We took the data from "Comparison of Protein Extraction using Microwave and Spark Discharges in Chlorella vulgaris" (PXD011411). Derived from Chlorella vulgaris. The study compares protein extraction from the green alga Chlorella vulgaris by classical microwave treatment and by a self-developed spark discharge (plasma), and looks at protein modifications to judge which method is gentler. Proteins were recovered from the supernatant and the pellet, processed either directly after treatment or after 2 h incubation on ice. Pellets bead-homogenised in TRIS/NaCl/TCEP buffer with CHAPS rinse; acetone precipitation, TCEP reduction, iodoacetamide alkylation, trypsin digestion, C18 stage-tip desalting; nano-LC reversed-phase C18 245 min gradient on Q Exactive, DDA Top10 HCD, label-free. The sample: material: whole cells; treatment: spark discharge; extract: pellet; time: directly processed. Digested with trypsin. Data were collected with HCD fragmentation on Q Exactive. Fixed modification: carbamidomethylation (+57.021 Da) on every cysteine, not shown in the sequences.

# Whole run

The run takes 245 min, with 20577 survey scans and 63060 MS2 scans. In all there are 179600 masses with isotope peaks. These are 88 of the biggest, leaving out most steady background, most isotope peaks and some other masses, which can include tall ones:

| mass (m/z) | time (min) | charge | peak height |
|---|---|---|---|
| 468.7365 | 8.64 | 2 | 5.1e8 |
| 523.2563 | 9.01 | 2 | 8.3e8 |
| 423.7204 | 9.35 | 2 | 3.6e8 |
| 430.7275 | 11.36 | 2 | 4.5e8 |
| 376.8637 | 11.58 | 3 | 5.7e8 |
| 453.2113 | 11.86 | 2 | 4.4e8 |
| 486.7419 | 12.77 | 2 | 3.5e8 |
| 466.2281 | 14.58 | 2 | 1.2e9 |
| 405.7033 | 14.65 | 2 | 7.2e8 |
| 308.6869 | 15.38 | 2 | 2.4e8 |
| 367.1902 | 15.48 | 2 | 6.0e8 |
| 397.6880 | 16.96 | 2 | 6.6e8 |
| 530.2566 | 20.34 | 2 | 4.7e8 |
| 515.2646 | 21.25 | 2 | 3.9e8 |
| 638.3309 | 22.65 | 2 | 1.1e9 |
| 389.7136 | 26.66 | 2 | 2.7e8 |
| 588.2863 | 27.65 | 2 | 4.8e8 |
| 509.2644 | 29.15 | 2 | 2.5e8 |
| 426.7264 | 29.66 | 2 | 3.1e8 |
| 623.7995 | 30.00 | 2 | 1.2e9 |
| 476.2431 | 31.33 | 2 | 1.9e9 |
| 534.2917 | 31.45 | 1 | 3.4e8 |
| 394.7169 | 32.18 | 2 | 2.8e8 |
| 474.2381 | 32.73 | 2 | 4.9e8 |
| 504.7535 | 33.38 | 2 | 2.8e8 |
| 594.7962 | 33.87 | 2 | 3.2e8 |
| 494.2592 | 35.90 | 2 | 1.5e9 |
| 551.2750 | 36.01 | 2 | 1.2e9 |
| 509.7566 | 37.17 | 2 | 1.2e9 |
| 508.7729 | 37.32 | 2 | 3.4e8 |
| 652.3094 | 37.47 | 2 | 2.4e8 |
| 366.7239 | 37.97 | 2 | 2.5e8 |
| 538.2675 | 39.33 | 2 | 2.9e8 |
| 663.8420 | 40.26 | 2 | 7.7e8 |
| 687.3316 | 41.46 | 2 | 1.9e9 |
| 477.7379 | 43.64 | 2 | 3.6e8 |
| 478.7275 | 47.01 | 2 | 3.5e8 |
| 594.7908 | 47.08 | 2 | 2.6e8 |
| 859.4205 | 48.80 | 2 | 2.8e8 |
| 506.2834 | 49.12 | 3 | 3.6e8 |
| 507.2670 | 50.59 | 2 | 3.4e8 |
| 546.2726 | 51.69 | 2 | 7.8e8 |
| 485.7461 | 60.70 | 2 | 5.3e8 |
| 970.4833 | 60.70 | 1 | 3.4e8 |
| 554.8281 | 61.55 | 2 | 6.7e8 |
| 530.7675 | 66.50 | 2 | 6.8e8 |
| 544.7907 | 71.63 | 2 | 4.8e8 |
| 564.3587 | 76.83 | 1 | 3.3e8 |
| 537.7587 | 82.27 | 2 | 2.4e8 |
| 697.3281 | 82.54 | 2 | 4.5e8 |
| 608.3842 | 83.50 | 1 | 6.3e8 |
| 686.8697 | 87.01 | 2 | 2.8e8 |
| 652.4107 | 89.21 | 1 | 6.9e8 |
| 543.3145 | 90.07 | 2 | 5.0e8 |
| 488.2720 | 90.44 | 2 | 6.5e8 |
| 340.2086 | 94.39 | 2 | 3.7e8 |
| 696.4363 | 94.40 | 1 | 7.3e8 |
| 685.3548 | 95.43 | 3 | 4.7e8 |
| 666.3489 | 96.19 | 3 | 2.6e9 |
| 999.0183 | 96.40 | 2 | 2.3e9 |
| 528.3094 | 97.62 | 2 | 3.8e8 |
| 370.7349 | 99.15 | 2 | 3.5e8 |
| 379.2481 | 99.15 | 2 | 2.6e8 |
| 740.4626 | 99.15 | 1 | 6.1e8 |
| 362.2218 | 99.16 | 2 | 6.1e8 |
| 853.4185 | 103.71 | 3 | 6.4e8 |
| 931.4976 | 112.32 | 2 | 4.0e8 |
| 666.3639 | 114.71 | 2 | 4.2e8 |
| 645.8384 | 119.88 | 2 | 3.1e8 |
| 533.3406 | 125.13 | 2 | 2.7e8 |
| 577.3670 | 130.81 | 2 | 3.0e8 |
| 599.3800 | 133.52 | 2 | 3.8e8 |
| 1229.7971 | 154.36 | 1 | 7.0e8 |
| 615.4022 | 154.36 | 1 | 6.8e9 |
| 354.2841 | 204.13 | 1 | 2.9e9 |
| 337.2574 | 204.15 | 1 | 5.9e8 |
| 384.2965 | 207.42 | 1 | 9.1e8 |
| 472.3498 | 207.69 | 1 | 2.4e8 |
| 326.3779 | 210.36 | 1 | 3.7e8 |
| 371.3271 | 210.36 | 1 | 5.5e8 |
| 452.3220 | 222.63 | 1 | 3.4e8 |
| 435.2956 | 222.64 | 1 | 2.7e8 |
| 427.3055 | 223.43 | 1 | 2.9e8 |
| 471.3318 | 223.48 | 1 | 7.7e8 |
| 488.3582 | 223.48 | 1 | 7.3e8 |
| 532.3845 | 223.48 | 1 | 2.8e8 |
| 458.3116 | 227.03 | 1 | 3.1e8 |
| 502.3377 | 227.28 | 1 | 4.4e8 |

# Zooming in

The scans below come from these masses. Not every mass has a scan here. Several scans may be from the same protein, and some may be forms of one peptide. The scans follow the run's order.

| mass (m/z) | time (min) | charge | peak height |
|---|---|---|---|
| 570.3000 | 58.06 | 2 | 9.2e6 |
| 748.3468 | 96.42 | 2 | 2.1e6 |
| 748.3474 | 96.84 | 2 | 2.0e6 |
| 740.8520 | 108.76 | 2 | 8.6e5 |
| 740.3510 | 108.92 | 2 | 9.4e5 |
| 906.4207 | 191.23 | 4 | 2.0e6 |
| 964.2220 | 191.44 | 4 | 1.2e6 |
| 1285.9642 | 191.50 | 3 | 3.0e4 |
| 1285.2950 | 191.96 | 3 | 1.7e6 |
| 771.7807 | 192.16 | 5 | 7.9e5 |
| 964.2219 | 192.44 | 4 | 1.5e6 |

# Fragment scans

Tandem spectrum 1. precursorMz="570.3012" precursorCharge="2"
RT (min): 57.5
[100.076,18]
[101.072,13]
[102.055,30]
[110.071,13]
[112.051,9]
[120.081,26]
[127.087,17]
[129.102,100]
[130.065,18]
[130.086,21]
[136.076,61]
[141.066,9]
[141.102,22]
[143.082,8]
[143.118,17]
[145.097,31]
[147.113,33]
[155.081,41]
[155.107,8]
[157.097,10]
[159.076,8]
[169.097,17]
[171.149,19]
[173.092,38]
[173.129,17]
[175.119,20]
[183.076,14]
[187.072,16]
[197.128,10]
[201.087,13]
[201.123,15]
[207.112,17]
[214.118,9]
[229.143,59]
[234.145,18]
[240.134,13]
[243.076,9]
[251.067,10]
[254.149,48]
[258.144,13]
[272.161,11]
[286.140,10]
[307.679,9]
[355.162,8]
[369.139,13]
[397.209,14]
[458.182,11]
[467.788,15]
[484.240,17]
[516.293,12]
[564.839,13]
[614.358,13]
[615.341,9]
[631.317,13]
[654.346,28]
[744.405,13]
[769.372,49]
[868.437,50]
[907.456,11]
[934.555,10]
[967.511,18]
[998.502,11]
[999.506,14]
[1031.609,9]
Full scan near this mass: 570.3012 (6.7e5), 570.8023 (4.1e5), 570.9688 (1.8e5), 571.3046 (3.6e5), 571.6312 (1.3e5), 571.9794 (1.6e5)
Fragment matches:
- 129.10: y(1)-H2O+
- 136.08: imm(Y)
- 868.44: y(8)+
- 769.37: y(7)+
- 254.15: b(3)-H2O+
- 155.08: b(2)-H2O+
- 173.09: b(2)+
- 147.11: y(1)+
- 145.10: a(2)+
- 654.35: y(6)+
- 130.09: y(1)-NH3+
- 967.51: y(9)+
- 234.15: y(2)+
- 484.24: y(4)+
- 397.21: y(3)+
- 258.14: int GLS
- 240.13: int GLS-H2O
- 272.16: b(3)+
- 286.14: int DGL
Shortlist: {"ATVVDGLSYSK": "confident"}
Protein: Glycine cleavage system H protein (D9Q98_002090, A0A9D4Z0K7)

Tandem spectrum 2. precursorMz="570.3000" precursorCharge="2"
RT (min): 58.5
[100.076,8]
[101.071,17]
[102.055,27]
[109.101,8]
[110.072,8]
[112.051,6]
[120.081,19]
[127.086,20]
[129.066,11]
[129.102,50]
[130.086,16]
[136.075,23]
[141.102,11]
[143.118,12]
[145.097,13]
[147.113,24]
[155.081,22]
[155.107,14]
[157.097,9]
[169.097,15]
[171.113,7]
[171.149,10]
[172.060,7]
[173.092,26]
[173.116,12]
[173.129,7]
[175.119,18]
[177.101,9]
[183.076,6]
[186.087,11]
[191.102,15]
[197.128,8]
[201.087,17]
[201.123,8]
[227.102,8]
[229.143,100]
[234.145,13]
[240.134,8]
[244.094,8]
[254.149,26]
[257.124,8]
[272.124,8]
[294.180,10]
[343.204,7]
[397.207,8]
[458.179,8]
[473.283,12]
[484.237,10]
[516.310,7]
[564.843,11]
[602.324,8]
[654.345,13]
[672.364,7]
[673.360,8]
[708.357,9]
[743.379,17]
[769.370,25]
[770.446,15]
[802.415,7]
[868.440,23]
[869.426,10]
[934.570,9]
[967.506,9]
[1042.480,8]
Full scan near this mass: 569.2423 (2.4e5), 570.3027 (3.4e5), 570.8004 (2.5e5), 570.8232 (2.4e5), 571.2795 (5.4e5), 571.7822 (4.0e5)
Same precursor as scan 1. Shared peaks include scan 1's y(1)+, y(2)+, y(3)+, y(4)+, y(6)+, y(7)+, y(8)+ and y(9)+.
Fragment matches:
- 129.10: y(1)-H2O+
- 173.09: b(2)+
- 254.15: b(3)-H2O+
- 769.37: y(7)+
- 147.11: y(1)+
- 136.08: imm(Y)
- 868.44: y(8)+
- 155.08: b(2)-H2O+
- 130.09: y(1)-NH3+
- 654.35: y(6)+
- 145.10: a(2)+
- 234.15: y(2)+
- 484.24: y(4)+
- 967.51: y(9)+
- 397.21: y(3)+
- 272.12: int VDG
Shortlist: {"ATVVDGLSYSK": "confident"}
Protein: Glycine cleavage system H protein (D9Q98_002090, A0A9D4Z0K7)

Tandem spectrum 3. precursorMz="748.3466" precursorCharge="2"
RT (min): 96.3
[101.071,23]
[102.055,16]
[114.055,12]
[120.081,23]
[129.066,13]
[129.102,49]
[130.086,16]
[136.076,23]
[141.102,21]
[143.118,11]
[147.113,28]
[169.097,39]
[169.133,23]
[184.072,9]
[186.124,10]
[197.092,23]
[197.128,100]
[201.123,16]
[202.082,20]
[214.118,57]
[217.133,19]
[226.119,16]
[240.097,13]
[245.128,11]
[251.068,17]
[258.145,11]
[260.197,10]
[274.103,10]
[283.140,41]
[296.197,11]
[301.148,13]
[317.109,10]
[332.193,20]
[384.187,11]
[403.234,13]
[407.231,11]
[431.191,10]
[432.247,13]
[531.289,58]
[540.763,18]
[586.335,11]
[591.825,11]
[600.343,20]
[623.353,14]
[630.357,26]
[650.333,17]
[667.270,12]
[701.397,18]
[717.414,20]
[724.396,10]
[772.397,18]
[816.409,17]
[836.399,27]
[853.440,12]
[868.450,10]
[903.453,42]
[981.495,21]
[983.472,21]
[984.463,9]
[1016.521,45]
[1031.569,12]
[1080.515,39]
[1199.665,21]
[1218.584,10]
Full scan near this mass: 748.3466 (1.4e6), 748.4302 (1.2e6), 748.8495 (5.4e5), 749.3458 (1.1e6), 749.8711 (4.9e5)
Fragment matches:
- 214.12: b(2)+
- 129.10: y(1)-H2O+
- 1016.52: y(9)-CH4SO+
- 283.14: b(3)-H2O+
- 1080.52: y(9)+
- 147.11: y(1)+
- 836.40: y(7)+
- 120.08: imm(F)
- 197.09: b(2)-NH3+
- 983.47: y(8)+
- 772.40: y(7)-CH4SO+
- 540.76: y(9)++
- 650.33: y(5)+
- 102.06: imm(E)
- 130.09: y(1)-NH3+
- 301.15: b(3)+
- 407.23: y(3)+
- 586.34: y(5)-CH4SO+
- 1218.58: y(11)-CH4SO+
- 186.12: a(2)+
- 431.19: int PFGE
- 317.11: int NSD
- 260.20: y(2)+
Shortlist: {"VNSDPFGEGWM(ox)IK": "confident"}
Protein: Glycine cleavage system H protein (D9Q98_002090, A0A9D4Z0K7)

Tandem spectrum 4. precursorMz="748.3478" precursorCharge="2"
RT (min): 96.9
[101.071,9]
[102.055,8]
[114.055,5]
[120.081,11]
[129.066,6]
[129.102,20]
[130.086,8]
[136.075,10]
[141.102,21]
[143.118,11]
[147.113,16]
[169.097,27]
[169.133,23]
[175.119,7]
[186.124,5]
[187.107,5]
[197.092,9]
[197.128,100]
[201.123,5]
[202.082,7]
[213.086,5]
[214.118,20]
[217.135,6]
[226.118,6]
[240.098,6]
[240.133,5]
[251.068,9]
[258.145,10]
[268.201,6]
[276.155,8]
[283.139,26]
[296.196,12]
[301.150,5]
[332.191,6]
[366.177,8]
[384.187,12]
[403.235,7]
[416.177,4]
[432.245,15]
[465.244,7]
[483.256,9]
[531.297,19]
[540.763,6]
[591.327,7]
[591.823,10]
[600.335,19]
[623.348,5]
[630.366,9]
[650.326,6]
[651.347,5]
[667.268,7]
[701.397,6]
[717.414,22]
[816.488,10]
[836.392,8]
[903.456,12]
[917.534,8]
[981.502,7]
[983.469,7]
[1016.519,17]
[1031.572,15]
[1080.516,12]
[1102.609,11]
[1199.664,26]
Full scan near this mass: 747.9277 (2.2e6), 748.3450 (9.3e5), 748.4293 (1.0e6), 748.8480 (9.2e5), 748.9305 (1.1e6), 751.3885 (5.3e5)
Same precursor as scan 3. Recurring here: scan 3's b(2)+, b(3)+, y(1)+, y(5)+, y(7)+, y(8)+, y(9)+ and y(9)++.
Fragment matches:
- 283.14: b(3)-H2O+
- 129.10: y(1)-H2O+
- 214.12: b(2)+
- 1016.52: y(9)-CH4SO+
- 147.11: y(1)+
- 1080.52: y(9)+
- 120.08: imm(F)
- 197.09: b(2)-NH3+
- 130.09: y(1)-NH3+
- 102.06: imm(E)
- 836.39: y(7)+
- 983.47: y(8)+
- 540.76: y(9)++
- 650.33: y(5)+
- 186.12: a(2)+
- 301.15: b(3)+
- 416.18: b(4)+
Shortlist: {"VNSDPFGEGWM(ox)IK": "confident"}
Protein: Glycine cleavage system H protein (D9Q98_002090, A0A9D4Z0K7)

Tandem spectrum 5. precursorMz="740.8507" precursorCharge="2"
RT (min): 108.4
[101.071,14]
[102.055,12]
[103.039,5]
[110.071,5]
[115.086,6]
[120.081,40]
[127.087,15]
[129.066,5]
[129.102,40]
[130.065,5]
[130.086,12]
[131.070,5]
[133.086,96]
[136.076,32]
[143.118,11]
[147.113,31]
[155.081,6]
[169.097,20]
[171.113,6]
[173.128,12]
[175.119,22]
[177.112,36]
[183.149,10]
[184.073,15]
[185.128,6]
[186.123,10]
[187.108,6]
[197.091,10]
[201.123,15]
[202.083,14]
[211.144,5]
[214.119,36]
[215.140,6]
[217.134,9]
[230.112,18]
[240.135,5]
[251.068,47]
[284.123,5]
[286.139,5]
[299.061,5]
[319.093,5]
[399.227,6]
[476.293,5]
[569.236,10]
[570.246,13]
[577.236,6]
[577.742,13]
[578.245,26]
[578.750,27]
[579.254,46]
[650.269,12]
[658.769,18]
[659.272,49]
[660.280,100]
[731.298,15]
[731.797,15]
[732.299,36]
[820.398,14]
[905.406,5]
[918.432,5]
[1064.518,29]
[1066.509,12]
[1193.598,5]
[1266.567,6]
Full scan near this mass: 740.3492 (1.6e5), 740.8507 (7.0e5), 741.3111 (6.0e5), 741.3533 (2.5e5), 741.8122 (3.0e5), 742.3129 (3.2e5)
Fragment matches:
- 129.10: y(1)-H2O+
- 120.08: imm(F)
- 214.12: b(2)+
- 147.11: y(1)+
- 1064.52: y(9)+
- 820.40: y(7)+
- 102.06: imm(E)
- 130.09: y(1)-NH3+
- 197.09: b(2)-NH3+
- 186.12: a(2)+
- 1266.57: y(11)+
- 284.12: b(3)-NH3+
Shortlist: {"VNSDPFGEGWMIK picked at isotope +1": "leaning"}
Protein: Glycine cleavage system H protein (D9Q98_002090, A0A9D4Z0K7), if the peptide is right

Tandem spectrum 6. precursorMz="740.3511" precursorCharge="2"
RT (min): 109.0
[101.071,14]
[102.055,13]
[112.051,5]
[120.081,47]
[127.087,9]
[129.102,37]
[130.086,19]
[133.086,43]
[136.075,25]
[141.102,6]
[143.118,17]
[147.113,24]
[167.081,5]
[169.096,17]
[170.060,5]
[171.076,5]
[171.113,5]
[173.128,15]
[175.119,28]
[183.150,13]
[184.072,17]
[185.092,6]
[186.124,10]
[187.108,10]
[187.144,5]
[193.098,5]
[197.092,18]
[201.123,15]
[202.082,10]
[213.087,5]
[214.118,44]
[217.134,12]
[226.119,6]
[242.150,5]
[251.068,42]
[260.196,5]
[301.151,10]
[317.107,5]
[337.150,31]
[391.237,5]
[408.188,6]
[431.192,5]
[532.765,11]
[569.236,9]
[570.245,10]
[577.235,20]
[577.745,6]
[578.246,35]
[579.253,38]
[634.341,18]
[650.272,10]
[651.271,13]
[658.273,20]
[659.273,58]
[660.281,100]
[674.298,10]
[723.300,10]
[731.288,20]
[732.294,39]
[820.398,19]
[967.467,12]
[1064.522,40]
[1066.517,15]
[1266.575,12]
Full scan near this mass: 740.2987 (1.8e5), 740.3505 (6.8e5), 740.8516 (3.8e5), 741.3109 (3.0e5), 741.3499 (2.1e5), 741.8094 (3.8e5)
Against scan 3, this peptide measures about 15.99 Da lighter. Shared peaks include that scan's b(2)+, b(3)+, y(1)+ and y(2)+. Moved by the same mass: that scan's y(3)+ to 391.24, y(5)+ to 634.34, y(7)+ to 820.40, y(8)+ to 967.47, y(9)+ to 1064.52.
Fragment matches:
- 120.08: imm(F)
- 214.12: b(2)+
- 1064.52: y(9)+
- 129.10: y(1)-H2O+
- 147.11: y(1)+
- 820.40: y(7)+
- 130.09: y(1)-NH3+
- 634.34: y(5)+
- 197.09: b(2)-NH3+
- 102.06: imm(E)
- 967.47: y(8)+
- 1266.58: y(11)+
- 532.77: y(9)++
- 186.12: a(2)+
- 301.15: b(3)+
- 391.24: y(3)+
- 260.20: y(2)+
- 431.19: int PFGE
- 317.11: int NSD
Shortlist: {"VNSDPFGEGWMIK": "confident"}
Protein: Glycine cleavage system H protein (D9Q98_002090, A0A9D4Z0K7)

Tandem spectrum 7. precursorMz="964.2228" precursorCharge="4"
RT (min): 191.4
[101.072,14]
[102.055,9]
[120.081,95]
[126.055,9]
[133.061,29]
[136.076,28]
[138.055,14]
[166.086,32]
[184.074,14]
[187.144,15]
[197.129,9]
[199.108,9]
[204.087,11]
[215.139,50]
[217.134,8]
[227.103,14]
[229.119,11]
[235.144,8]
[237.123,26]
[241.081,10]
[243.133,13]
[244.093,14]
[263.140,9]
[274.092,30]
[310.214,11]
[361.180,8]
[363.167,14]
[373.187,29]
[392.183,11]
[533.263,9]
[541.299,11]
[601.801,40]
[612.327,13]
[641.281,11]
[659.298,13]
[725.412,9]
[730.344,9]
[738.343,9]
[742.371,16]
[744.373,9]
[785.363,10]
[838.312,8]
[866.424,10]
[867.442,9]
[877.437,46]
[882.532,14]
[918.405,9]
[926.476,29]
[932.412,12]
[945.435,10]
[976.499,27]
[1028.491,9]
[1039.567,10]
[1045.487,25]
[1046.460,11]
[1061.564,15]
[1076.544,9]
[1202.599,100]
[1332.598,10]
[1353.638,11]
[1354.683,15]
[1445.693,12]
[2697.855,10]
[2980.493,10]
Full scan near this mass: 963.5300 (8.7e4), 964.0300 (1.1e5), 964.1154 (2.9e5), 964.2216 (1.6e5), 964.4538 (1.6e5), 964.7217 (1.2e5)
Fragment matches:
- 1202.60: y(12)+
- 120.08: imm(F)
- 877.44: y(9)+
- 601.80: y(12)++
- 136.08: imm(Y)
- 976.50: y(10)+
- 1045.49: b(12)+
- 101.07: imm(Q)
- 244.09: b(3)+
- 659.30: b(8)+
- 392.18: int YVE
- 641.28: b(8)-H2O+
- 533.26: y(5)+
- 102.06: imm(E)
- 361.18: y(3)+
Shortlist: {"ADGGSATVGITDFAQEELGDLVYVELPEVGSTVTAGER picked at isotope +1": "tentative"}
Protein: Glycine cleavage system H protein (D9Q98_002090, A0A9D4Z0K7), if the peptide is right

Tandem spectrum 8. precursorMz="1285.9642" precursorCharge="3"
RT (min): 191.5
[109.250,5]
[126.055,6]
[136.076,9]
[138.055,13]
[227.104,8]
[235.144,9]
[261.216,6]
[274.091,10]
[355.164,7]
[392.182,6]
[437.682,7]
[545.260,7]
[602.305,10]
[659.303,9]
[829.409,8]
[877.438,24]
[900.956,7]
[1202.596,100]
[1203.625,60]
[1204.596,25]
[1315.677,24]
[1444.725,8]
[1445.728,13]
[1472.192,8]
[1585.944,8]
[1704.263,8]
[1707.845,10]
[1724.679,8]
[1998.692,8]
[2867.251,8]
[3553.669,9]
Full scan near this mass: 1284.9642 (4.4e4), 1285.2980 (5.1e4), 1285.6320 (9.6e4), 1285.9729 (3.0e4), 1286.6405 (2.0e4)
Fragment matches:
- 1202.60: y(12)+
- 877.44: y(9)+
- 1315.68: y(13)+
- 1445.73: y(14)+ 13C
- 659.30: b(8)+
- 136.08: imm(Y)
- 1444.73: y(14)+
- 227.10: int PE
- 829.41: b(10)+
- 392.18: int YVE
Shortlist: {"ADGGSATVGITDFAQEELGDLVYVELPEVGSTVTAGER picked at isotope +3": "tentative"}
Protein: Glycine cleavage system H protein (D9Q98_002090, A0A9D4Z0K7), if the peptide is right

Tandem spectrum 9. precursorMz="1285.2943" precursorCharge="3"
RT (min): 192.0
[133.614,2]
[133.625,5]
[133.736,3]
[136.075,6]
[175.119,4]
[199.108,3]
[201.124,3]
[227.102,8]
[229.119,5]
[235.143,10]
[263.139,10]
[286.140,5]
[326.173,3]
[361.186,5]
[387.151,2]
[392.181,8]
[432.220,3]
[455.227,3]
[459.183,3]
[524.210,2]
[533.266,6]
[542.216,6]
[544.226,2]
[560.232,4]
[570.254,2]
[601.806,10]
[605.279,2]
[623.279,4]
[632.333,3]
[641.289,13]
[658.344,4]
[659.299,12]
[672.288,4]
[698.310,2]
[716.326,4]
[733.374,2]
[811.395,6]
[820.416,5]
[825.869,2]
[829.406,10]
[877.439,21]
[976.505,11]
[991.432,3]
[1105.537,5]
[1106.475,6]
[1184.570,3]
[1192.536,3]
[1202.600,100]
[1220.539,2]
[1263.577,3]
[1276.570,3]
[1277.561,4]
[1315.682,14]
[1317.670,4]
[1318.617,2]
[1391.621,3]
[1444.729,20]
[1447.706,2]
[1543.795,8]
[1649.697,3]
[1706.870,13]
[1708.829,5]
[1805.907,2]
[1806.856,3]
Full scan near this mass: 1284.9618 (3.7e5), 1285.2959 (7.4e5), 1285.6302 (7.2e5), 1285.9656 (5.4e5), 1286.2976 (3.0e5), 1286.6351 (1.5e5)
Fragment matches:
- 1202.60: y(12)+
- 877.44: y(9)+
- 1444.73: y(14)+
- 1315.68: y(13)+
- 641.29: b(8)-H2O+
- 1706.87: y(16)+
- 659.30: b(8)+
- 976.51: y(10)+
- 829.41: b(10)+
- 235.14: int VY-CO
- 601.81: y(12)++
- 263.14: int VY
- 227.10: int PE
- 1543.80: y(15)+
- 392.18: int YVE
- 811.40: b(10)-H2O+
- 136.08: imm(Y)
- 533.27: y(5)+
- 542.22: b(7)-H2O+
- 1105.54: y(11)+
- 361.19: y(3)+
- 286.14: int LGD
- 229.12: int DL
- 820.42: y(8)+
- 175.12: y(1)+
- 560.23: b(7)+
- 716.33: b(9)+
- 658.34: y(13)++
- 459.18: b(6)+
- 632.33: y(6)+
- 432.22: y(4)+
- 1192.54: b(13)+
- 199.11: int PE-CO
- 1391.62: b(15)+
- 1263.58: b(14)+
- 1184.57: y(12)-H2O+
- 201.12: int TV
- 326.17: int PEV
- 1805.91: y(17)+
- 698.31: b(9)-H2O+
- 387.15: int QEE
- 733.37: y(7)+
Shortlist: {"ADGGSATVGITDFAQEELGDLVYVELPEVGSTVTAGER picked at isotope +1": "confident"}
Protein: Glycine cleavage system H protein (D9Q98_002090, A0A9D4Z0K7)

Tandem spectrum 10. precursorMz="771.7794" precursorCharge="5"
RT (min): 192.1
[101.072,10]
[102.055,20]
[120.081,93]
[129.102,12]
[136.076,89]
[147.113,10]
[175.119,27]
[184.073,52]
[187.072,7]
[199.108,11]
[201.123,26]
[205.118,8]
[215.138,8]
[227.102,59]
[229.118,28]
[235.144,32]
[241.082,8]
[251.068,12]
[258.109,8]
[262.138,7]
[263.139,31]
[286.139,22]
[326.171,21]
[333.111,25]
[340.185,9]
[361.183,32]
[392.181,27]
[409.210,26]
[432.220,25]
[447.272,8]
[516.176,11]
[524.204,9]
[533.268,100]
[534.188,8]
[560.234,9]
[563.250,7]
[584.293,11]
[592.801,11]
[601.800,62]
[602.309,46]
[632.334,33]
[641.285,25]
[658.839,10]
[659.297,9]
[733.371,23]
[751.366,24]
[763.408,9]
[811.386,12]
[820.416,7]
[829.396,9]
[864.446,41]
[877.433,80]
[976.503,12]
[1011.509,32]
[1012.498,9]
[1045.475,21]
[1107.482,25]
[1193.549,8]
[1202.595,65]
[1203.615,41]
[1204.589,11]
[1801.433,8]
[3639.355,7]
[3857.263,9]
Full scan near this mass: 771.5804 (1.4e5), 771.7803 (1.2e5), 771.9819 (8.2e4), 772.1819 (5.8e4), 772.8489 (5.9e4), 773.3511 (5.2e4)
Fragment matches:
- 533.27: y(5)+
- 120.08: imm(F)
- 136.08: imm(Y)
- 877.43: y(9)+
- 1202.60: y(12)+
- 601.80: y(12)++
- 227.10: int PE
- 632.33: y(6)+
- 361.18: y(3)+
- 235.14: int VY-CO
- 263.14: int VY
- 229.12: int DL
- 392.18: int YVE
- 175.12: y(1)+
- 201.12: int TV
- 641.29: b(8)-H2O+
- 432.22: y(4)+
- 733.37: y(7)+
- 286.14: int LGD
- 326.17: int PEV
- 1045.48: b(12)+
- 102.06: imm(E)
- 976.50: y(10)+
- 811.39: b(10)-H2O+
- 199.11: int PE-CO
- 592.80: y(12)-H2O++
- 101.07: imm(Q)
- 659.30: b(8)+
- 560.23: b(7)+
- 763.41: y(15)-H2O++
- 829.40: b(10)+
- 340.19: int ELP
- 215.14: int IT
- 258.11: int QE
- 187.07: b(2)+
- 820.42: y(8)+
Shortlist: {"ADGGSATVGITDFAQEELGDLVYVELPEVGSTVTAGER picked at isotope +2": "fairly confident"}
Protein: Glycine cleavage system H protein (D9Q98_002090, A0A9D4Z0K7)

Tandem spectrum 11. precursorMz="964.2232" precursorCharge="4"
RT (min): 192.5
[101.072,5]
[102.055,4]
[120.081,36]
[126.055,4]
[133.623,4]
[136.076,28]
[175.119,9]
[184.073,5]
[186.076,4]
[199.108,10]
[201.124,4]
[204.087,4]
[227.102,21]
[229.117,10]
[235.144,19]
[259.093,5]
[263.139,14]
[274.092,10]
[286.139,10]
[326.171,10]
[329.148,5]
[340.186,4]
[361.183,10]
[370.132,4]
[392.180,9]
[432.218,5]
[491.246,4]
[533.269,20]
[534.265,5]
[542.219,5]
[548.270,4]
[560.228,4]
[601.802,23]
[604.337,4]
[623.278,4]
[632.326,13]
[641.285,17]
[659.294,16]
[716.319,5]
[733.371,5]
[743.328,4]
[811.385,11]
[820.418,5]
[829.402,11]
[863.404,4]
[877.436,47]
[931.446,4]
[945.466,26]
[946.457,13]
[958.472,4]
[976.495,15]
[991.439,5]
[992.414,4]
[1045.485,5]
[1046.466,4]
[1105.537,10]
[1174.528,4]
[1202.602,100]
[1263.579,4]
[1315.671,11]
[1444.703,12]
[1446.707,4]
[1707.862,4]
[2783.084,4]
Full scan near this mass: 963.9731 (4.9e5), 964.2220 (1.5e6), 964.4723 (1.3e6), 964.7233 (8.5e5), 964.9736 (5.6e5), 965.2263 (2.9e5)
Fragment matches:
- 1202.60: y(12)+
- 877.44: y(9)+
- 120.08: imm(F)
- 136.08: imm(Y)
- 601.80: y(12)++
- 227.10: int PE
- 533.27: y(5)+
- 235.14: int VY-CO
- 641.29: b(8)-H2O+
- 659.29: b(8)+
- 976.50: y(10)+
- 263.14: int VY
- 632.33: y(6)+
- 1444.70: y(14)+
- 1315.67: y(13)+
- 829.40: b(10)+
- 811.39: b(10)-H2O+
- 199.11: int PE-CO
- 286.14: int LGD
- 326.17: int PEV
- 229.12: int DL
- 361.18: y(3)+
- 1105.54: y(11)+
- 175.12: y(1)+
- 392.18: int YVE
- 733.37: y(7)+
- 716.32: b(9)+
- 542.22: b(7)-H2O+
- 820.42: y(8)+
- 432.22: y(4)+
- 259.09: int EE
- 101.07: imm(Q)
- 1045.49: b(12)+
- 201.12: int TV
- 102.06: imm(E)
- 340.19: int ELP
- 560.23: b(7)+
- 1174.53: b(13)-H2O+
- 1263.58: b(14)+
- 491.25: int DLVY
- 370.13: b(5)-H2O+
Shortlist: {"ADGGSATVGITDFAQEELGDLVYVELPEVGSTVTAGER picked at isotope +1": "confident"}
Protein: Glycine cleavage system H protein (D9Q98_002090, A0A9D4Z0K7)

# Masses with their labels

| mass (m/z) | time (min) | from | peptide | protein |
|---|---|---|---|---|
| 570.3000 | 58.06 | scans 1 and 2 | ATVVDGLSYSK | Glycine cleavage system H protein (A0A9D4Z0K7) |
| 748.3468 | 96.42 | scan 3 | VNSDPFGEGWM(ox)IK | Glycine cleavage system H protein (A0A9D4Z0K7) |
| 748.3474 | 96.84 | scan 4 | VNSDPFGEGWM(ox)IK | Glycine cleavage system H protein (A0A9D4Z0K7) |
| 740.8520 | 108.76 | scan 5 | VNSDPFGEGWMIK picked at isotope +1 (uncertain) | Glycine cleavage system H protein (A0A9D4Z0K7), if the peptide is right |
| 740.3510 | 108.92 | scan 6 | VNSDPFGEGWMIK | Glycine cleavage system H protein (A0A9D4Z0K7) |
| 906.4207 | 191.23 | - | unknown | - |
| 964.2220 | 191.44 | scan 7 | ADGGSATVGITDFAQEELGDLVYVELPEVGSTVTAGER picked at isotope +1 (uncertain) | Glycine cleavage system H protein (A0A9D4Z0K7), if the peptide is right |
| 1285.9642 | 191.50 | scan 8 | ADGGSATVGITDFAQEELGDLVYVELPEVGSTVTAGER picked at isotope +3 (uncertain) | Glycine cleavage system H protein (A0A9D4Z0K7), if the peptide is right |
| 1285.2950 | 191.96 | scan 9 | ADGGSATVGITDFAQEELGDLVYVELPEVGSTVTAGER picked at isotope +1 | Glycine cleavage system H protein (A0A9D4Z0K7) |
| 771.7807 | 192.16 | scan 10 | ADGGSATVGITDFAQEELGDLVYVELPEVGSTVTAGER picked at isotope +2 | Glycine cleavage system H protein (A0A9D4Z0K7) |
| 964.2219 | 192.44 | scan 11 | ADGGSATVGITDFAQEELGDLVYVELPEVGSTVTAGER picked at isotope +1 | Glycine cleavage system H protein (A0A9D4Z0K7) |

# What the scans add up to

- Scans 1, 2, 3, 4, 6, 9, 10 and 11: 3 peptides of Glycine cleavage system H protein (D9Q98_002090, A0A9D4Z0K7). These scans cover residues 31-41, 48-85 and 120-132 of its 159 residues. Scans 5, 7 and 8 may belong here too.